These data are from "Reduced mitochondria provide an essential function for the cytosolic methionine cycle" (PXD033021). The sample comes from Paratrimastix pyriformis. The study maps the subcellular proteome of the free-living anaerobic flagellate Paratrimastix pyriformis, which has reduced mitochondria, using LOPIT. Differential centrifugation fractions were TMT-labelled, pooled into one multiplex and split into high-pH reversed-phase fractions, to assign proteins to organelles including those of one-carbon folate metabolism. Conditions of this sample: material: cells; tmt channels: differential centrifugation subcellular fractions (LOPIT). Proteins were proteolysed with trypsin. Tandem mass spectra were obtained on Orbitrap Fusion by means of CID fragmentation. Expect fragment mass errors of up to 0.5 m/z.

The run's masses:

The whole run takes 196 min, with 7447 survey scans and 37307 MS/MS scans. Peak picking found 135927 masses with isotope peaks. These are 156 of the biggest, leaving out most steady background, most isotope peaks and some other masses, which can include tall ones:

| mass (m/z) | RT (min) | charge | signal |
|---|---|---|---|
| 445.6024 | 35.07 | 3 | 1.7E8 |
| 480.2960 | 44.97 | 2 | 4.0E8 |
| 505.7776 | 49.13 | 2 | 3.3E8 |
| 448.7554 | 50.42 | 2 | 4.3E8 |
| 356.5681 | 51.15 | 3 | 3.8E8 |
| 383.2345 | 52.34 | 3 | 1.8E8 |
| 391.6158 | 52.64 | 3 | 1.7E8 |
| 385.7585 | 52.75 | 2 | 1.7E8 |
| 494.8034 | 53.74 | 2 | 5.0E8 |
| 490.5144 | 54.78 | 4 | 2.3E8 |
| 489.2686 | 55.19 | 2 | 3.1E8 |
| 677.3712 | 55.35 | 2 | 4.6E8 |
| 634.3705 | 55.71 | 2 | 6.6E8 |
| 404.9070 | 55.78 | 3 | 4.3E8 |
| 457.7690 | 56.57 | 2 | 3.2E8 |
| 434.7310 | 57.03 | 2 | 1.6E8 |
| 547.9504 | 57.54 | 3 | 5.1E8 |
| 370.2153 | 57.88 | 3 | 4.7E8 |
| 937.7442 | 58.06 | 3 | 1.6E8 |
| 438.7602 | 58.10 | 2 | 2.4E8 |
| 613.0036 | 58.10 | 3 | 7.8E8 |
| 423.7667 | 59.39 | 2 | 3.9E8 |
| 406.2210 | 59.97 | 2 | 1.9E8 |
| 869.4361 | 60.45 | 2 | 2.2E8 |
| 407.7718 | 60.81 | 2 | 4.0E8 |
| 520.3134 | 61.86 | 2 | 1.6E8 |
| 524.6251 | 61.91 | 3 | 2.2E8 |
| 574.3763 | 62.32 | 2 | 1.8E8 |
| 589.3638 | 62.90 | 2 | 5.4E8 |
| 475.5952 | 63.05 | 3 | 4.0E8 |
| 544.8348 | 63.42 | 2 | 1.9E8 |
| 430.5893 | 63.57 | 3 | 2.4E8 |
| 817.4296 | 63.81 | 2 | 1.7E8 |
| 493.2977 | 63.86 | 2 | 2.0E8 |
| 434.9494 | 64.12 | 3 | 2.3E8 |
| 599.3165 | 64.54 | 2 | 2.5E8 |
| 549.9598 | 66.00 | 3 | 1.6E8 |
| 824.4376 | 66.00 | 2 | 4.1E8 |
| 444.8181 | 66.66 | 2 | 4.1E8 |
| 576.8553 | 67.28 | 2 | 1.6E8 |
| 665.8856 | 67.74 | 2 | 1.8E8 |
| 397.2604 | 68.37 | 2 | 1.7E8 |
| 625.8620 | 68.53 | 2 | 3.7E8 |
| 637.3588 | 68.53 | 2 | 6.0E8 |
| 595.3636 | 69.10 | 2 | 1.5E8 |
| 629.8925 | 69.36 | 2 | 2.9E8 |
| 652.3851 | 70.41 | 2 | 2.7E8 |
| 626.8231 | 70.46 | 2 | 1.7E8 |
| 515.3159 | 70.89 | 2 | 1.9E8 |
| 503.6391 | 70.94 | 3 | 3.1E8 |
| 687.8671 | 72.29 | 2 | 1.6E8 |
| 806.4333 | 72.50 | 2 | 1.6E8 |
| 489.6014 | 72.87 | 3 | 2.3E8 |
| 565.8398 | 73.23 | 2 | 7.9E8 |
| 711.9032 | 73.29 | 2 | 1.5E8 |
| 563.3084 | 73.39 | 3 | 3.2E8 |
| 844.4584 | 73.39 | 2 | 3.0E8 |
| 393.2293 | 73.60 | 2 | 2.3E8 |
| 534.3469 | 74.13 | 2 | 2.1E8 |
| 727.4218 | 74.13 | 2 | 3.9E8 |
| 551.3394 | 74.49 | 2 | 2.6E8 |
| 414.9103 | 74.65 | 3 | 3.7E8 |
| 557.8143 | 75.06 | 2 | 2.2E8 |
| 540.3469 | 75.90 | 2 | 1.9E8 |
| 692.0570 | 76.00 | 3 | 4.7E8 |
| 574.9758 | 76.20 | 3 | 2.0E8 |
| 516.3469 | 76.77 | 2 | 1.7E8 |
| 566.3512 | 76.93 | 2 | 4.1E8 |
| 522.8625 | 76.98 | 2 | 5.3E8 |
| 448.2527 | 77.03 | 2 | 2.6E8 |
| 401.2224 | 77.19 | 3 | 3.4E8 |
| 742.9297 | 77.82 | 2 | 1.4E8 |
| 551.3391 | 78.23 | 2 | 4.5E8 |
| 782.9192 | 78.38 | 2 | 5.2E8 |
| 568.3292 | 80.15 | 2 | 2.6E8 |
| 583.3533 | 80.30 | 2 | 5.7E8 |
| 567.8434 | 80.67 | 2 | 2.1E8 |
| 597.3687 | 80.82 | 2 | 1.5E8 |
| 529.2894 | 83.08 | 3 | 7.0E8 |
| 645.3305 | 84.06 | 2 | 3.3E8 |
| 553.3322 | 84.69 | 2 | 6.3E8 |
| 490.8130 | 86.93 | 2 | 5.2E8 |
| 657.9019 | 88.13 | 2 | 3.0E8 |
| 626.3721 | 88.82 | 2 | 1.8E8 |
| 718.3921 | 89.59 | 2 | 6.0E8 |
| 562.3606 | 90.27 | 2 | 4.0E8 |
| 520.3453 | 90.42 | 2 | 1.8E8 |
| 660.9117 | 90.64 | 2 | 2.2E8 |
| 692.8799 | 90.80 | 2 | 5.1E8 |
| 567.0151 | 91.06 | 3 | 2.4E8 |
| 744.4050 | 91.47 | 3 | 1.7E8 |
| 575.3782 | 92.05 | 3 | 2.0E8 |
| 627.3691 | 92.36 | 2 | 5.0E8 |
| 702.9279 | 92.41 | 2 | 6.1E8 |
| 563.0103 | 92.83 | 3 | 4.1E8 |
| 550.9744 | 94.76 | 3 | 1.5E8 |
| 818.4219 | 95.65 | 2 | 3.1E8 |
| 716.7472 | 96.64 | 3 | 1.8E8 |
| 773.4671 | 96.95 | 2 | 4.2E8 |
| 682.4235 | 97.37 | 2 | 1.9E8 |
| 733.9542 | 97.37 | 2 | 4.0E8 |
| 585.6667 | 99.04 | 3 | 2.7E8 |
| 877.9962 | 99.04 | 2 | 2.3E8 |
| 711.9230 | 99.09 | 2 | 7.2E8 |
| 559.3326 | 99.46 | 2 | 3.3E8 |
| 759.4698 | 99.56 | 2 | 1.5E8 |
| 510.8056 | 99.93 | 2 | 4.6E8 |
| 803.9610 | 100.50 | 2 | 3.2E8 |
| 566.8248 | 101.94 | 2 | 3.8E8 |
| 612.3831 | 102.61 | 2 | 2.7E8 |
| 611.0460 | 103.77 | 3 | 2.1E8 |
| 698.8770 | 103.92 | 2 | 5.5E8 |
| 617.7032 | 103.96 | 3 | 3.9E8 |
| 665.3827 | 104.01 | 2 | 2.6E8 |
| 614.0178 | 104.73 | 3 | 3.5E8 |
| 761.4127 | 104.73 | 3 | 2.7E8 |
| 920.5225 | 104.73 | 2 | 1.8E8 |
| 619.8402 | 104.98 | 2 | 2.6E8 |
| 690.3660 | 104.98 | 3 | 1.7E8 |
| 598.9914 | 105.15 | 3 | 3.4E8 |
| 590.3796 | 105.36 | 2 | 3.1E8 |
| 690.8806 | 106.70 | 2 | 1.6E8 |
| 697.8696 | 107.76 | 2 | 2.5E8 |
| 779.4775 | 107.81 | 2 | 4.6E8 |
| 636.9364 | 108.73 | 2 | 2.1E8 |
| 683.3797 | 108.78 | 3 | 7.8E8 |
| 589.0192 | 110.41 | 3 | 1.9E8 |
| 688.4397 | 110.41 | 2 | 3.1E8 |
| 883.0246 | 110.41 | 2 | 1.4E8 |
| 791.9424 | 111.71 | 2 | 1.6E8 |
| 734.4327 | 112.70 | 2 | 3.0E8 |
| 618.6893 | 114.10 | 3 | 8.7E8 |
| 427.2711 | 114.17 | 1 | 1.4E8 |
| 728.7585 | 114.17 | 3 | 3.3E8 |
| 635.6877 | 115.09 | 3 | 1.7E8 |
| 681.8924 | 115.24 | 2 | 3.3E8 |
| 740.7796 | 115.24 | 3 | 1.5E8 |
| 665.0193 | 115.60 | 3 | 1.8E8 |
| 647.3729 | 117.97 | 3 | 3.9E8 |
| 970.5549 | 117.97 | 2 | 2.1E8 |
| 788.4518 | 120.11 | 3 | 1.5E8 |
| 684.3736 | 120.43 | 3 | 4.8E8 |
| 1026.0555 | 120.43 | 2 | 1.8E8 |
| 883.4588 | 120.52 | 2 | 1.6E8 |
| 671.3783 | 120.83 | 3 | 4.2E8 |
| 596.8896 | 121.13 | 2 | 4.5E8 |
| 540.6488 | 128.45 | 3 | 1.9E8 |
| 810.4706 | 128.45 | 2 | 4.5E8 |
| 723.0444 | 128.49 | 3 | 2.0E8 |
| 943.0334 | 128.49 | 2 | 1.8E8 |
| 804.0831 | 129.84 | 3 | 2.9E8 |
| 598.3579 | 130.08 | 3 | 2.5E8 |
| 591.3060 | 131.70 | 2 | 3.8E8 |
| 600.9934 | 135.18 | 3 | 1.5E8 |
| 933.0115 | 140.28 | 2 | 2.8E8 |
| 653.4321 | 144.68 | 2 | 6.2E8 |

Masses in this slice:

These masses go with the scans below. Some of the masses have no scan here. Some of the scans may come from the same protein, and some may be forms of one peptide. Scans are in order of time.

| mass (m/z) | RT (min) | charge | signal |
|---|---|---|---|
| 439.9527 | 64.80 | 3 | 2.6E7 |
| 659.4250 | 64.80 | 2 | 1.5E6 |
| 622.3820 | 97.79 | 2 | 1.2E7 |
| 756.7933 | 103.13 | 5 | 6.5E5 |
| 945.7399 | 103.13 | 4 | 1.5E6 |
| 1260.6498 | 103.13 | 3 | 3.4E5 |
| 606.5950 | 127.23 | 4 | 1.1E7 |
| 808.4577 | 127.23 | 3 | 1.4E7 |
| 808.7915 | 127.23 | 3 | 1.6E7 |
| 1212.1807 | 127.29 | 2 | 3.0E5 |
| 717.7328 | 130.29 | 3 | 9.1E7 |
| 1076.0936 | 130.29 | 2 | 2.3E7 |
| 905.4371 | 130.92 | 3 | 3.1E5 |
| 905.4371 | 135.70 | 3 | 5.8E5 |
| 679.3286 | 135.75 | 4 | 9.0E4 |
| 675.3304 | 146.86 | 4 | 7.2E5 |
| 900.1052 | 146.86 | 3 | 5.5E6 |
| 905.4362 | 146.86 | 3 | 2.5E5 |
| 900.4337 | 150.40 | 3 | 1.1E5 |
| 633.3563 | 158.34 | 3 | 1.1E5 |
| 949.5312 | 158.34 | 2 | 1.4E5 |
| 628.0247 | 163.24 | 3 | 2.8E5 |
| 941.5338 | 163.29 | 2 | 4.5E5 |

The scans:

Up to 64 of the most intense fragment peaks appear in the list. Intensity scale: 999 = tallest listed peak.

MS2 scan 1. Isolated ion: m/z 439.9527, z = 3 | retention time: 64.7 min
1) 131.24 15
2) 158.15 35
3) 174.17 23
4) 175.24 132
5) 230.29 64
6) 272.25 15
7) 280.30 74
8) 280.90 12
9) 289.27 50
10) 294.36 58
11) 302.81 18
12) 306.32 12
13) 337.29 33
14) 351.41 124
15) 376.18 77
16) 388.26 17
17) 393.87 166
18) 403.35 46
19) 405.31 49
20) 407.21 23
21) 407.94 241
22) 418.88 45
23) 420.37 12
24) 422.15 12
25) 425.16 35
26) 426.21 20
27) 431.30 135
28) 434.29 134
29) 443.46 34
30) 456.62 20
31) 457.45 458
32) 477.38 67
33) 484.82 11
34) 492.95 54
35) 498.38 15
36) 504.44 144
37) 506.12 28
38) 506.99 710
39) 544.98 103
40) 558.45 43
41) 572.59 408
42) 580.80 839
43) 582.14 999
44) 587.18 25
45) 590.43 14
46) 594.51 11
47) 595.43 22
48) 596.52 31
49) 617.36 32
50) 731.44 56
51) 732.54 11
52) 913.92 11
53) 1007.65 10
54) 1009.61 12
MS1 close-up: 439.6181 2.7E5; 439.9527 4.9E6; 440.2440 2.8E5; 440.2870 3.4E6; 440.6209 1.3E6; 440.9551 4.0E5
Best candidate: [TMT6plex]-K[TMT6plex]NLVVMR
How sure: firm, 99%
Competing matches: nothing close
Source protein: Nucleolar protein 56 (PAPYR_10545, A0ABQ8UBD6)
Ions assigned:
  506.99 b5^2
  457.45 b4^2
  572.59 b6^2
  407.94 b3^2
  504.44 y4
  434.29 p-H2O^3
  175.24 y1
  351.41 b2^2
  294.36 b1^2
  731.44 y6
  289.27 y2-NH3
  405.31 y3
  158.15 y1-NH3
  617.36 y5
  732.54 y6+i

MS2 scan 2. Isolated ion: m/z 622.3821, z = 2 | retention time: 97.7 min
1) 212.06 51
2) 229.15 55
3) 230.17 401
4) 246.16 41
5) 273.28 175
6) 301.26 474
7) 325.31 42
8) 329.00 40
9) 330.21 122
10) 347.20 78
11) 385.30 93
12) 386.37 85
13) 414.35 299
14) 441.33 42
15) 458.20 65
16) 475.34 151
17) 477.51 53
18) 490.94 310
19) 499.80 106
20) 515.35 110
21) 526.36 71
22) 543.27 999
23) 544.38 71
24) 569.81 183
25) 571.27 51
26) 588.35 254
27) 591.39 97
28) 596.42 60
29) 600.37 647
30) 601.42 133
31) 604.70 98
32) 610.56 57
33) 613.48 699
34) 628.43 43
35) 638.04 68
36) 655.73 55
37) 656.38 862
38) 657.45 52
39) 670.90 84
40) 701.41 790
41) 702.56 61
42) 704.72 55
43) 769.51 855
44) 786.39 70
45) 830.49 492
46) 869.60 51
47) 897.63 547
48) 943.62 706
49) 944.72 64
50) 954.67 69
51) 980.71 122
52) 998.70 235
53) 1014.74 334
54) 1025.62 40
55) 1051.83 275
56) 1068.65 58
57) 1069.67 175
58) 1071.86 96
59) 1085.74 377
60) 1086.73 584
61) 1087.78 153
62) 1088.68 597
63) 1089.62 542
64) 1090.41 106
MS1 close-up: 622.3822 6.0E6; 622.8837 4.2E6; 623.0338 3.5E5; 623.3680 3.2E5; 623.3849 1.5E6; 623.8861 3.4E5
Best candidate: [TMT6plex]-ALEILQTAR
How sure: firm, 99%
Competing matches: nothing close
Source protein: Nucleolar protein 56 (PAPYR_10545, A0ABQ8UBD6)
Ions assigned:
  543.27 b3
  656.38 b4
  769.51 b5
  701.41 y6
  943.62 y8
  613.48 p-H2O^2
  897.63 b6
  830.49 y7
  301.26 b1
  414.35 b2
  588.35 y5
  998.70 b7
  1069.67 b8
  273.28 a1
  475.34 y4
  330.21 y3-NH3
  980.71 b7-H2O
  515.35 a3
  347.20 y3
  544.38 b3+i
  526.36 b3-NH3
  458.20 y4-NH3
  944.72 y8+i
  702.56 y6+i
  657.45 b4+i
  571.27 y5-NH3
  869.60 a6
  628.43 a4
  246.16 y2

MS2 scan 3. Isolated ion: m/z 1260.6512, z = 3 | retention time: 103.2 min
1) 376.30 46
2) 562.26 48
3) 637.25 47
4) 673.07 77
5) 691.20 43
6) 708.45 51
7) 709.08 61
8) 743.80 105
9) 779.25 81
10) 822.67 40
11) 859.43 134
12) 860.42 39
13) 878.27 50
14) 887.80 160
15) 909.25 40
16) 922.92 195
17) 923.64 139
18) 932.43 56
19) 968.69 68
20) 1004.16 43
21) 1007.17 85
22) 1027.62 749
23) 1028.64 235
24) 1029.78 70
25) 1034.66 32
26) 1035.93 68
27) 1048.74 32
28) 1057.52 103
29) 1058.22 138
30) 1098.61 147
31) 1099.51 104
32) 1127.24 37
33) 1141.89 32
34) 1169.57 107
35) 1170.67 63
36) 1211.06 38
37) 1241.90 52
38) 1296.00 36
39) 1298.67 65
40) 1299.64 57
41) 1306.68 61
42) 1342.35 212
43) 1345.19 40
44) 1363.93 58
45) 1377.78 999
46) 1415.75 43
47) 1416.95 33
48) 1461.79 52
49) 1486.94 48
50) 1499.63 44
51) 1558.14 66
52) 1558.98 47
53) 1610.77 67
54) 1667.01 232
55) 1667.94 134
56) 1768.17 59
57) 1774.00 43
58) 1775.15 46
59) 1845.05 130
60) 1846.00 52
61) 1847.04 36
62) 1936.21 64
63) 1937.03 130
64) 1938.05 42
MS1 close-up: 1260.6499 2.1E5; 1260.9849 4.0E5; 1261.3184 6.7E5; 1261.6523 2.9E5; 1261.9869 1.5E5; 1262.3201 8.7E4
Best candidate: [TMT6plex]-RATASTDEVLAAAASEAPATPAAEEAAPAPAEGEK[TMT6plex]
How sure: firm, 99%
Competing matches: nothing close
Source protein: Nucleolar protein 56 (PAPYR_10545, A0ABQ8UBD6)
Ions assigned:
  1027.62 y8
  1028.64 y8+i
  1667.01 y15
  922.92 b17^2
  887.80 b16^2
  1098.61 y9
  1667.94 y15+i
  859.43 y6
  1845.05 b17
  1169.57 y10
  743.80 b13^2
  1099.51 y9+i
  1057.52 b20^2
  1007.17 b19^2
  779.25 b14^2
  673.07 b11^2
  968.69 y18^2
  1298.67 y11
  1936.21 y18
  1170.67 y10+i
  1299.64 y11+i
  932.43 b7
  1846.00 b17+i
  1241.90 b24^2
  708.45 b12^2
  1486.94 b13
  562.26 y3
  376.30 y1
  1775.15 b16+i
  1004.16 y19^2
  1774.00 b16
  860.42 y6+i
  1048.74 b20-H2O^2
  1141.89 b22^2

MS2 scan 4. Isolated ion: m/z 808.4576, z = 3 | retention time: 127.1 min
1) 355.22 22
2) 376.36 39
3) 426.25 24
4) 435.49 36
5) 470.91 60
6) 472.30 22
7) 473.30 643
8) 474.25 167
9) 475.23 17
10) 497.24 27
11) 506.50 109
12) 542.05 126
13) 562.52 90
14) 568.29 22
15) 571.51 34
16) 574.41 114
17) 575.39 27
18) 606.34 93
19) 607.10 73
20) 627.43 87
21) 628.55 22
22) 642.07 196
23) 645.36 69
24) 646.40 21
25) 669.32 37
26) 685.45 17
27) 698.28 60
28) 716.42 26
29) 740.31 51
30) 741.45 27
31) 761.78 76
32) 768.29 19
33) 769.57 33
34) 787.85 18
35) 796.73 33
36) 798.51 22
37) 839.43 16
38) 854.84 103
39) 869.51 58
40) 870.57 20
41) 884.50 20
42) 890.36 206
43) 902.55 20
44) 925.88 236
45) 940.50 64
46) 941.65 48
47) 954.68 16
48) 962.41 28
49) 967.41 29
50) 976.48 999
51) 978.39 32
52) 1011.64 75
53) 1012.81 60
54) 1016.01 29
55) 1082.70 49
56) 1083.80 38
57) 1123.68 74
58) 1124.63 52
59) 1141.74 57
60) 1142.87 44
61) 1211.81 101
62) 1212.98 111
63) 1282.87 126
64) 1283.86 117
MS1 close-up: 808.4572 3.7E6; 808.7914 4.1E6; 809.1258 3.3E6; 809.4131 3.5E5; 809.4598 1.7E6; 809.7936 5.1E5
Best candidate: [TMT6plex]-IAEAALAAAAEAPAADAAATPK[TMT6plex]
How sure: firm, 99%
Competing matches: nothing close
Source protein: Nucleolar protein 56 (PAPYR_10545, A0ABQ8UBD6)
Ions assigned:
  976.48 b20^2
  473.30 y2
  925.88 b19^2
  890.36 b18^2
  642.07 b12^2
  474.25 y2+i
  542.05 b10^2
  1282.87 b12
  1283.86 b12+i
  574.41 y3
  506.50 b9^2
  854.84 b17^2
  1211.81 b11
  606.34 b11^2
  627.43 y4-H2O
  1011.64 b9
  1123.68 y10-H2O
  645.36 y4
  940.50 b8
  1012.81 b9+i
  869.51 b7
  1141.74 y10
  1082.70 b10
  941.65 b8+i
  1142.87 y10+i
  376.36 y1
  1083.80 b10+i
  575.39 y3+i
  716.42 y5
  798.51 b6
  628.55 y4-H2O+i
  646.40 y4+i
  870.57 b7+i
  902.55 y7
  685.45 b5

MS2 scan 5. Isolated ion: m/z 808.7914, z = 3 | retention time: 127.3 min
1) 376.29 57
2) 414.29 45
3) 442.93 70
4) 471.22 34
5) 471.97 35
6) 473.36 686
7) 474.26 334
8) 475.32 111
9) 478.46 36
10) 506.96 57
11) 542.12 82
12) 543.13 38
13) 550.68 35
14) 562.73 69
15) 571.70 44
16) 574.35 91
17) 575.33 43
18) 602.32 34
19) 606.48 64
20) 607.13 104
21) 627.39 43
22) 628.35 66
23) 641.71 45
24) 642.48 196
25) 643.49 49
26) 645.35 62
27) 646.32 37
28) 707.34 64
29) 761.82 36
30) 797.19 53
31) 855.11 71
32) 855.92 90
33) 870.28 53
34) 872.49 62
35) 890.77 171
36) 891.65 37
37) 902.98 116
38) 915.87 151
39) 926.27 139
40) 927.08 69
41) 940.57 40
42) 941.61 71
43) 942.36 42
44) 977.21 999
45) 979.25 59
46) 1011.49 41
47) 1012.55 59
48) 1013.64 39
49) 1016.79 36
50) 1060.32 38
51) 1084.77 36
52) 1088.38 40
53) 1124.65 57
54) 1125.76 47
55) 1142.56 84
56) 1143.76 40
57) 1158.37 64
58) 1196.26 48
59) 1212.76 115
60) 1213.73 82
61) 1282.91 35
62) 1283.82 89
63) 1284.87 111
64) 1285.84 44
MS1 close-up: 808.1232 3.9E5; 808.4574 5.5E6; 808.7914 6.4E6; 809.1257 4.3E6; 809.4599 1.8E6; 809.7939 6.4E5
Best candidate: [TMT6plex]-IAEAALAAAAEAPAADAAATPK[TMT6plex] with an M+1 precursor
How sure: firm, 99%
Competing matches: nothing close
Source protein: Nucleolar protein 56 (PAPYR_10545, A0ABQ8UBD6)
Ions assigned:
  473.36 y2
  1212.76 y11
  607.13 y11^2
  574.35 y3
  1213.73 y11+i
  542.12 b10^2
  645.35 y4
  376.29 y1
  1124.65 y10-NH3
  1125.76 y10-NH3+i
  414.29 b2
  575.33 y3+i
  940.57 b8
  1282.91 b12

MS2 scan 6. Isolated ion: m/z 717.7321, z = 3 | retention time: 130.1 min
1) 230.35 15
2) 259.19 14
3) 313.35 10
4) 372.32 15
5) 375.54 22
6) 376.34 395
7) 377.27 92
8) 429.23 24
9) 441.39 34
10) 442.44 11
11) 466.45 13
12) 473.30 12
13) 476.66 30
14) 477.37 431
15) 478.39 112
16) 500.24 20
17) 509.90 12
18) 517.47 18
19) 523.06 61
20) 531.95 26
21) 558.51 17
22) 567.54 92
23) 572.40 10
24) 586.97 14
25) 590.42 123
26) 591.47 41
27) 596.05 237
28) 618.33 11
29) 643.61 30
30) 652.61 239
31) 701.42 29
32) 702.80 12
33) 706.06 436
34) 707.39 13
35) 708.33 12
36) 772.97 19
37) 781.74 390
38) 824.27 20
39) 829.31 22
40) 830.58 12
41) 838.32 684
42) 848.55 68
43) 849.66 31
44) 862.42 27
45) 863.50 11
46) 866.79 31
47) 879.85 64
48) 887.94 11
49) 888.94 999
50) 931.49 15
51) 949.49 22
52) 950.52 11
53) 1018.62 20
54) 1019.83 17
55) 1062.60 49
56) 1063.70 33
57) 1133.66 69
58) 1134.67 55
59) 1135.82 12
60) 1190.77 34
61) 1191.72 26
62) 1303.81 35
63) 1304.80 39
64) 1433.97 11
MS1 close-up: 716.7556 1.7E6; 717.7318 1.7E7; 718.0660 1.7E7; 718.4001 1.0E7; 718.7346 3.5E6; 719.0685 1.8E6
Best candidate: [TMT6plex]-SSLTDESLAGLEEITK[TMT6plex]
How sure: firm, 99%
Competing matches: nothing close
Source protein: Nucleolar protein 56 (PAPYR_10545, A0ABQ8UBD6)
Ions assigned:
  888.94 b15^2
  838.32 b14^2
  477.37 y2
  376.34 y1
  781.74 b13^2
  652.61 b11^2
  596.05 b10^2
  590.42 y3
  478.39 y2+i
  377.27 y1+i
  567.54 b9^2
  1133.66 b9
  848.55 y5
  523.06 b8-H2O^2
  1134.67 b9+i
  1062.60 b8
  591.47 y3+i
  1303.81 b11
  1190.77 b10
  1063.70 b8+i
  849.66 y5+i
  643.61 b11-H2O^2
  862.42 b6
  531.95 b8^2
  1191.72 b10+i
  949.49 b7
  1018.62 y7
  950.52 b7+i
  863.50 b6+i

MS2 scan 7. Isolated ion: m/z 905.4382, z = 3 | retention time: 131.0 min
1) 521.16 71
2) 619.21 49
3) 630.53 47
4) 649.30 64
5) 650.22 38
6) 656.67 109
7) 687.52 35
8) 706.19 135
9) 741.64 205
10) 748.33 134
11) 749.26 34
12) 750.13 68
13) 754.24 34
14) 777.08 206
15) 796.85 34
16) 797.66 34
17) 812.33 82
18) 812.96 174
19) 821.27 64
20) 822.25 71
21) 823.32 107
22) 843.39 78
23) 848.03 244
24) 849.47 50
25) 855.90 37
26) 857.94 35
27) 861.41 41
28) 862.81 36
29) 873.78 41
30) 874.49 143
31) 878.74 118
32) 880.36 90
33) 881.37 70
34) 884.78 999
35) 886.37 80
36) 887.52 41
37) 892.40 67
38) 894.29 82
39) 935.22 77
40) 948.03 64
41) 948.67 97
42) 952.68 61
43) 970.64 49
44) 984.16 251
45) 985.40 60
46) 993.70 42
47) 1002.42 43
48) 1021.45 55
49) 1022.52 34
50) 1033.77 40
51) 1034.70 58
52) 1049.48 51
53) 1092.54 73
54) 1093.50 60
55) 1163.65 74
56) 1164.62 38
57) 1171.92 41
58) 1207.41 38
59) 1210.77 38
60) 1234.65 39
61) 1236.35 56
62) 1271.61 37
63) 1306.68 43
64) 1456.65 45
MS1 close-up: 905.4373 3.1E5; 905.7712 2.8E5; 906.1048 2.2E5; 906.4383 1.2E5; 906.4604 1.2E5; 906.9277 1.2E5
Best candidate: [TMT6plex]-ISMGFDLSEMDM[Oxidation]QHVVQFAQR
How sure: fair, 75%
Competing matches: [TMT6plex]-ISMGFDLSEM[Oxidation]DMQHVVQFAQR, speculative, 15%
Source protein: Nucleolar protein 56 (PAPYR_10545, A0ABQ8UBD6)
Ions assigned for the leading candidate:
  984.16 b15^2
  748.33 y6
  880.36 b6
  521.16 y4
  649.30 y5
  861.41 y14^2
  749.26 y6+i

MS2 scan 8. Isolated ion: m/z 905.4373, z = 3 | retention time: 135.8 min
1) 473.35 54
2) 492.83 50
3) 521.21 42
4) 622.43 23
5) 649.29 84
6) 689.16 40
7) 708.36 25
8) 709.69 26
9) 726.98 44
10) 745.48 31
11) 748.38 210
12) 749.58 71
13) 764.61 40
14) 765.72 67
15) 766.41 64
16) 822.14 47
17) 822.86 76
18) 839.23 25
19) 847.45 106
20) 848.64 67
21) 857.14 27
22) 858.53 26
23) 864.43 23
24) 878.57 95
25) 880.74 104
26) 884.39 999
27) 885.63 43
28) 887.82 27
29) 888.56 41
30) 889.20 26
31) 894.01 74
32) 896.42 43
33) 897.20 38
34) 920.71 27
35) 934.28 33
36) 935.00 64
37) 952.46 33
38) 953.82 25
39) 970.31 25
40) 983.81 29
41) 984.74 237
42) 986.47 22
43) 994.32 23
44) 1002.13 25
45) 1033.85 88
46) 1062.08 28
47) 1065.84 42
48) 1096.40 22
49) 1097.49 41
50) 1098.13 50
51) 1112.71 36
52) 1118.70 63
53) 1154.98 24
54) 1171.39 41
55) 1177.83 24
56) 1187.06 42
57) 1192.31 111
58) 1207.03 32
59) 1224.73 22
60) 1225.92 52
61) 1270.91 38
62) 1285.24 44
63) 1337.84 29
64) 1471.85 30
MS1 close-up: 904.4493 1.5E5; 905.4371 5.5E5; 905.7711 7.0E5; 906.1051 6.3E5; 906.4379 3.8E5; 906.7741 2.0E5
Best candidate: [TMT6plex]-ISM[Oxidation]GFDLSEMDMQHVVQFAQR
How sure: good, 90%
Competing matches: [TMT6plex]-ISMGFDLSEM[Oxidation]DMQHVVQFAQR, speculative, 5%
Source protein: Nucleolar protein 56 (PAPYR_10545, A0ABQ8UBD6)
Ions assigned for the leading candidate:
  748.38 y6
  847.45 y7
  1033.85 b16^2
  649.29 y5
  749.58 y6+i
  848.64 y7+i
  896.42 b6
  521.21 y4
  1097.49 b17^2
  1112.71 y9
  745.48 y12^2
  622.43 y10^2

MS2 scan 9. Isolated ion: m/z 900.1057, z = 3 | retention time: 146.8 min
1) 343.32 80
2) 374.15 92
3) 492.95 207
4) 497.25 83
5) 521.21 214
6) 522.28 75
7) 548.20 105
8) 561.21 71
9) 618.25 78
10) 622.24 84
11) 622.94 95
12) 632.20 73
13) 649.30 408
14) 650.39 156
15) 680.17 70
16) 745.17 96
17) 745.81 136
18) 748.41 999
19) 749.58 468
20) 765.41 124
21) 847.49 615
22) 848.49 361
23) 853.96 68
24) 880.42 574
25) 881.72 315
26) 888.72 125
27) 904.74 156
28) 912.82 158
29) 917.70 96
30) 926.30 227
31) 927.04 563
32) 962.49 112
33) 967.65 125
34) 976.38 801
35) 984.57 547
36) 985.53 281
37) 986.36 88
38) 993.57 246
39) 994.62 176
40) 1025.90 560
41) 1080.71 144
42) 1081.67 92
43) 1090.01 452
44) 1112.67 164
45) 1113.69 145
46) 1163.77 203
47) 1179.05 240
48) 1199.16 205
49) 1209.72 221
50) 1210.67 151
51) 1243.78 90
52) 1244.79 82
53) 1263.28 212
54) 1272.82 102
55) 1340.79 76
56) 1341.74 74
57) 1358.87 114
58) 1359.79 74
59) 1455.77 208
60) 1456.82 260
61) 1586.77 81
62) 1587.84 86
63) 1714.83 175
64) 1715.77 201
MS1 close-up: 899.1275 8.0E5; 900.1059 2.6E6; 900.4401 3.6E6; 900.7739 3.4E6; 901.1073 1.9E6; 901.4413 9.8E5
Against scan 8, the neutral mass is about 15.99 Da lighter. Recurring here: that scan's y4, y5, y6, y7, y9, y10^2 and y12^2. Shifted by that mass, divided by the ion's charge: scan 8's b6 to 880.42, b16^2 to 1025.90.
Best candidate: [TMT6plex]-ISMGFDLSEMDMQHVVQFAQR
How sure: firm, 99%
Competing matches: nothing close
Source protein: Nucleolar protein 56 (PAPYR_10545, A0ABQ8UBD6)
Ions assigned:
  748.41 y6
  976.38 b15^2
  847.49 y7
  880.42 b6
  1025.90 b16^2
  984.57 y8
  749.58 y6+i
  1090.01 b17^2
  649.30 y5
  848.49 y7+i
  985.53 y8+i
  993.57 b7
  926.30 b14^2
  1209.72 b9
  521.21 y4
  1455.77 b11
  492.95 y8^2
  1715.77 b13+i
  994.62 b7+i
  1714.83 b13
  1112.67 y9
  650.39 y5+i
  1210.67 b9+i
  1113.69 y9+i
  1080.71 b17-H2O^2 or b8
  745.81 y12^2
  967.65 y16^2
  765.41 b5
  374.15 y3
  1243.78 y10
  1587.84 b12+i
  622.24 y10^2
  497.25 b7^2 or y12^3
  1244.79 y10+i
  1586.77 b12
  343.32 b1
  618.25 b4
  1340.79 b10
  522.28 y4+i
  1341.74 b10+i
  632.20 y5-NH3
  561.21 b3
  680.17 y11^2

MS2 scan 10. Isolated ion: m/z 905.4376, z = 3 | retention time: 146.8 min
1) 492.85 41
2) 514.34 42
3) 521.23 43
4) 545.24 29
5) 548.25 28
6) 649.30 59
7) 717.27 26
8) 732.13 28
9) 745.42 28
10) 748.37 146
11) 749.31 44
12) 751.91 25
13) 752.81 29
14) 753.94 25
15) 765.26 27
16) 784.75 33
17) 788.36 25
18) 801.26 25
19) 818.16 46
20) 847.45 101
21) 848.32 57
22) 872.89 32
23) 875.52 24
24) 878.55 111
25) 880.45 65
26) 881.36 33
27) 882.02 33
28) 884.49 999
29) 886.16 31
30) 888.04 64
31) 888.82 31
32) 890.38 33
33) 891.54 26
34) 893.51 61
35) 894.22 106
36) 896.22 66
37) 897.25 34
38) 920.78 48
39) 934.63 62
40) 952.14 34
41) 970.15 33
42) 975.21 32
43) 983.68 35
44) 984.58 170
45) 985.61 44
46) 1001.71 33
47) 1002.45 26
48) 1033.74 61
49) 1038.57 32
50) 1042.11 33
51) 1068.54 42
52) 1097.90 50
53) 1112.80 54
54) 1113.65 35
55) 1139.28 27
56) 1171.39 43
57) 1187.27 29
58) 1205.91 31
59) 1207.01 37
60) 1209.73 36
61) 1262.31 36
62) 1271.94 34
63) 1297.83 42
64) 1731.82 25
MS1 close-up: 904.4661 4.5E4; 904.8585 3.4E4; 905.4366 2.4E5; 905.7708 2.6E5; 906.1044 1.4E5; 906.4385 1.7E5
The same precursor as scan 8, but 11 min later. A modification may sit on another residue here, which would move the fragments between the two sites. The peaks in common include that scan's y4, y5, y6 and y7.
Best candidate: [TMT6plex]-ISMGFDLSEM[Oxidation]DMQHVVQFAQR
How sure: fair, 70%
Competing matches: [TMT6plex]-ISMGFDLSEMDM[Oxidation]QHVVQFAQR, speculative, 30%
Source protein: Nucleolar protein 56 (PAPYR_10545, A0ABQ8UBD6)
Ions assigned for the leading candidate:
  984.58 y8
  748.37 y6
  847.45 y7
  880.45 b6
  934.63 b14^2
  649.30 y5
  848.32 y7+i
  749.31 y6+i
  985.61 y8+i
  521.23 y4
  492.85 y8^2
  881.36 b6+i

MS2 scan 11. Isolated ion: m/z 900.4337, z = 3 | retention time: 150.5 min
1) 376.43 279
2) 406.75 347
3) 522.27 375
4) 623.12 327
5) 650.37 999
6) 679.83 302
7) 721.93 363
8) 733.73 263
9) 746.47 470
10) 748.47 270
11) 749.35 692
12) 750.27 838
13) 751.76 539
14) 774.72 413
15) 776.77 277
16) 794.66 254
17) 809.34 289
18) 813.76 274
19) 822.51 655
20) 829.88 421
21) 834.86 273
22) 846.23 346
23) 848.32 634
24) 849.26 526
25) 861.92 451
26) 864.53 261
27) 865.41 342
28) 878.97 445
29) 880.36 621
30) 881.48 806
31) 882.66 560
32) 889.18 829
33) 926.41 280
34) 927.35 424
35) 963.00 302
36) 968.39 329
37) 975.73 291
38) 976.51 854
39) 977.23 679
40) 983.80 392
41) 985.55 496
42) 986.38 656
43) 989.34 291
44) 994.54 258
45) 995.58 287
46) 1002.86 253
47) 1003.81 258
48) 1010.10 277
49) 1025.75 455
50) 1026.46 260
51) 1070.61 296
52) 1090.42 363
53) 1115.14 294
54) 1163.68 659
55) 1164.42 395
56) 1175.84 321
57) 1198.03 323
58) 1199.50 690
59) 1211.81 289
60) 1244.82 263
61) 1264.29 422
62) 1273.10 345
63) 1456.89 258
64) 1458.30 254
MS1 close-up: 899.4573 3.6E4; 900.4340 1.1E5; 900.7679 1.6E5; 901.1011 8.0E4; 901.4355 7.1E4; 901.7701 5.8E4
Against scan 9, the neutral mass is about 0.98 Da heavier. Recurring here: scan 9's b6, b14^2, b16^2 and b17^2.
Best candidate: [TMT6plex]-ISMGFDLSEMDMQHVVQ[Deamidated]FAQR
How sure: tentative, 50%
Competing matches: [TMT6plex]-ISMGFDLSEMDMQHVVQFAQ[Deamidated]R, tentative, 40%
Source protein: Nucleolar protein 56 (PAPYR_10545, A0ABQ8UBD6)
Ions assigned for the leading candidate:
  650.37 y5
  749.35 y6
  1199.50 b19^2
  1163.68 b18^2
  848.32 y7
  880.36 b6
  985.55 y8
  1025.75 b16^2
  1090.42 b17^2
  968.39 y16^2
  623.12 y10^2
  975.73 b15^2
  926.41 b14^2
  1244.82 y10

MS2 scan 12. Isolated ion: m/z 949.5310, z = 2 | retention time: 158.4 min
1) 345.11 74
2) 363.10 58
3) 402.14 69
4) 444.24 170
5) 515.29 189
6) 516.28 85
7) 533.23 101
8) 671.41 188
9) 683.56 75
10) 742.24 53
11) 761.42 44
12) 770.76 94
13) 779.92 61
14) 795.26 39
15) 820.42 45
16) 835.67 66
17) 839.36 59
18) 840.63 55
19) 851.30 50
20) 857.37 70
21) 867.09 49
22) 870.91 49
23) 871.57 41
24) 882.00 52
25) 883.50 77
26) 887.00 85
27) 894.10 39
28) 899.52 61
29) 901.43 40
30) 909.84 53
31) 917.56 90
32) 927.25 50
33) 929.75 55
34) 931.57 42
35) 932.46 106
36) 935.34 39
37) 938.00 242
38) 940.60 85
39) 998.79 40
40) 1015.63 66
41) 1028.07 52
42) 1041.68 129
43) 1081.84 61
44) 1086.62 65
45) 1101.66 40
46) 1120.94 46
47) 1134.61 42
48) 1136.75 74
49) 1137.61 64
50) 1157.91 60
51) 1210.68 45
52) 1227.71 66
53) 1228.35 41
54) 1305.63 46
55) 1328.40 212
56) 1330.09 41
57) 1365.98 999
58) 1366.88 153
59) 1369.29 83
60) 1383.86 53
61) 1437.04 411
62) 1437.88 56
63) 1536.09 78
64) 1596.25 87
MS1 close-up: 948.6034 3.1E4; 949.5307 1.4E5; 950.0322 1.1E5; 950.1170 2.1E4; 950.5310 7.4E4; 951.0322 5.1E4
Best candidate: M[Oxidation]NTVAPNLSALVGVLVGAR
How sure: firm, 99%
Competing matches: nothing close
Source protein: Nucleolar protein 56 (PAPYR_10545, A0ABQ8UBD6)
Ions assigned:
  1365.98 y14
  1437.04 y15
  515.29 y5 or b5-H2O
  671.41 y7
  444.24 b4-H2O
  1366.88 y14+i
  1041.68 y11
  533.23 b5
  770.76 y8
  940.60 p-H2O^2
  1536.09 y16
  883.50 y9
  683.56 y14^2
  1136.75 y12-H2O
  345.11 b3-H2O
  857.37 b8
  402.14 y4
  1015.63 b10
  1227.71 b12
  839.36 b8-H2O
  363.10 b3
  1437.88 y15+i
  1383.86 b14
  1210.68 b12-NH3

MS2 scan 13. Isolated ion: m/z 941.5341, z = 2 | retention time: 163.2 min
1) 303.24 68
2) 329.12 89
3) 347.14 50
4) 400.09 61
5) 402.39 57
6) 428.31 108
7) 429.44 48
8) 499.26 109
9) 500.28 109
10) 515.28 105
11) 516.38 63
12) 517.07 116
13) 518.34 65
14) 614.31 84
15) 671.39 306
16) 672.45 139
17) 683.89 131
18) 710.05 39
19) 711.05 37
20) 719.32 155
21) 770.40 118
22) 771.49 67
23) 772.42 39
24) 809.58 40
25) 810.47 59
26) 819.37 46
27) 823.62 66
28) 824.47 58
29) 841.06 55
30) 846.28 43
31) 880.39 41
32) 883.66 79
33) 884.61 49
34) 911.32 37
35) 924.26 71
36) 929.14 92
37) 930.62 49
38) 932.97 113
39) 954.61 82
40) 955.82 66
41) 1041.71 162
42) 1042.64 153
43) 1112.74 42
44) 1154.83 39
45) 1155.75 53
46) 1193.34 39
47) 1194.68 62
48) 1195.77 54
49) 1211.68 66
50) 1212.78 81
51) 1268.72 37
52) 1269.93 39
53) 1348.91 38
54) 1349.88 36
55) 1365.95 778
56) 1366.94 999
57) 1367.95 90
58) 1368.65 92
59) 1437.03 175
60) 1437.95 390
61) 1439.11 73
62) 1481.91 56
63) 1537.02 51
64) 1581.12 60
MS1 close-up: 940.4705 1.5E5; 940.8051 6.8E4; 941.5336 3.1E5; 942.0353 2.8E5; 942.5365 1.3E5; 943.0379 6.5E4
Compared with scan 12, this peptide measures about 15.99 Da lighter. Recurring here: scan 12's y4, y7, y8, y9, y11, y14, y14^2 and y15. Shifted by that mass: that scan's b3 to 347.14, b5 to 517.07, b12 to 1211.68.
Best candidate: MNTVAPNLSALVGVLVGAR
How sure: firm, 99%
Competing matches: nothing close
Source protein: Nucleolar protein 56 (PAPYR_10545, A0ABQ8UBD6)
Ions assigned:
  1365.95 y14
  671.39 y7
  1437.03 y15
  1041.71 y11
  719.32 y15^2
  672.45 y7+i
  683.89 y14^2
  770.40 y8
  517.07 b5
  499.26 b5-H2O
  428.31 b4-H2O
  515.28 y5
  329.12 b3-H2O
  614.31 b6 or y6
  954.61 y10
  883.66 y9
  303.24 y3
  771.49 y8+i
  1211.68 b12
  823.62 b8-H2O
  1194.68 b12-NH3
  402.39 y4
  1195.77 b12-NH3+i
  347.14 b3
  884.61 y9+i
  1112.74 b11
  1154.83 y12
  1348.91 y14-NH3
  911.32 b9-NH3

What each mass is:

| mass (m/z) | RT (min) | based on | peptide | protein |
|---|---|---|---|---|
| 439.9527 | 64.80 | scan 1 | [TMT6plex]-K[TMT6plex]NLVVMR | Nucleolar protein 56 (A0ABQ8UBD6) |
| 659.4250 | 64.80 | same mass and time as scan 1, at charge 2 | [TMT6plex]-K[TMT6plex]NLVVMR | Nucleolar protein 56 (A0ABQ8UBD6) |
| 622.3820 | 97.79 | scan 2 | [TMT6plex]-ALEILQTAR | Nucleolar protein 56 (A0ABQ8UBD6) |
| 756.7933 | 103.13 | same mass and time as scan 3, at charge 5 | [TMT6plex]-RATASTDEVLAAAASEAPATPAAEEAAPAPAEGEK[TMT6plex] | Nucleolar protein 56 (A0ABQ8UBD6) |
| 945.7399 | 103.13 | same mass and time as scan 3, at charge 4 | [TMT6plex]-RATASTDEVLAAAASEAPATPAAEEAAPAPAEGEK[TMT6plex] | Nucleolar protein 56 (A0ABQ8UBD6) |
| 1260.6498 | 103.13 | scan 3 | [TMT6plex]-RATASTDEVLAAAASEAPATPAAEEAAPAPAEGEK[TMT6plex] | Nucleolar protein 56 (A0ABQ8UBD6) |
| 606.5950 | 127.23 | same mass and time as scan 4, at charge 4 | [TMT6plex]-IAEAALAAAAEAPAADAAATPK[TMT6plex] | Nucleolar protein 56 (A0ABQ8UBD6) |
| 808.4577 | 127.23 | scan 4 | [TMT6plex]-IAEAALAAAAEAPAADAAATPK[TMT6plex] | Nucleolar protein 56 (A0ABQ8UBD6) |
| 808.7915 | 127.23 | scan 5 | [TMT6plex]-IAEAALAAAAEAPAADAAATPK[TMT6plex] with an M+1 precursor | Nucleolar protein 56 (A0ABQ8UBD6) |
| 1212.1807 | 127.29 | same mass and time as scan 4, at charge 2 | [TMT6plex]-IAEAALAAAAEAPAADAAATPK[TMT6plex] | Nucleolar protein 56 (A0ABQ8UBD6) |
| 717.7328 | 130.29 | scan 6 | [TMT6plex]-SSLTDESLAGLEEITK[TMT6plex] | Nucleolar protein 56 (A0ABQ8UBD6) |
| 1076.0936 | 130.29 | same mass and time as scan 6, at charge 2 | [TMT6plex]-SSLTDESLAGLEEITK[TMT6plex] | Nucleolar protein 56 (A0ABQ8UBD6) |
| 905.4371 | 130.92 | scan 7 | [TMT6plex]-ISMGFDLSEMDM[Oxidation]QHVVQFAQR (site uncertain) | Nucleolar protein 56 (A0ABQ8UBD6) |
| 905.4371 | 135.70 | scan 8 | [TMT6plex]-ISM[Oxidation]GFDLSEMDMQHVVQFAQR (site uncertain) | Nucleolar protein 56 (A0ABQ8UBD6) |
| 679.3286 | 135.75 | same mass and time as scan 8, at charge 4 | [TMT6plex]-ISM[Oxidation]GFDLSEMDMQHVVQFAQR (site uncertain) | Nucleolar protein 56 (A0ABQ8UBD6) |
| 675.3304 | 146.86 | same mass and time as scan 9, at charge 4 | [TMT6plex]-ISMGFDLSEMDMQHVVQFAQR | Nucleolar protein 56 (A0ABQ8UBD6) |
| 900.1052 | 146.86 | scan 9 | [TMT6plex]-ISMGFDLSEMDMQHVVQFAQR | Nucleolar protein 56 (A0ABQ8UBD6) |
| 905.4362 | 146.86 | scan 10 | [TMT6plex]-ISMGFDLSEM[Oxidation]DMQHVVQFAQR (site uncertain) | Nucleolar protein 56 (A0ABQ8UBD6) |
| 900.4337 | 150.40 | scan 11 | [TMT6plex]-ISMGFDLSEMDMQHVVQ[Deamidated]FAQR (site uncertain) | Nucleolar protein 56 (A0ABQ8UBD6) |
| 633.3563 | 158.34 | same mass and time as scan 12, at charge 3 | M[Oxidation]NTVAPNLSALVGVLVGAR | Nucleolar protein 56 (A0ABQ8UBD6) |
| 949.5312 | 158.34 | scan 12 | M[Oxidation]NTVAPNLSALVGVLVGAR | Nucleolar protein 56 (A0ABQ8UBD6) |
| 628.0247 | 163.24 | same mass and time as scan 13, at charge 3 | MNTVAPNLSALVGVLVGAR | Nucleolar protein 56 (A0ABQ8UBD6) |
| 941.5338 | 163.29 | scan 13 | MNTVAPNLSALVGVLVGAR | Nucleolar protein 56 (A0ABQ8UBD6) |

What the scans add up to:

- Scans 1, 2, 3, 4, 5, 6, 7, 8, 9, 10, 11, 12 and 13: 7 peptides of Nucleolar protein 56 (PAPYR_10545, A0ABQ8UBD6). These scans cover residues 1036-1051, 1056-1085, 1104-1122, 1231-1237, 1243-1264 and 1272-1306 of its 1322 residues.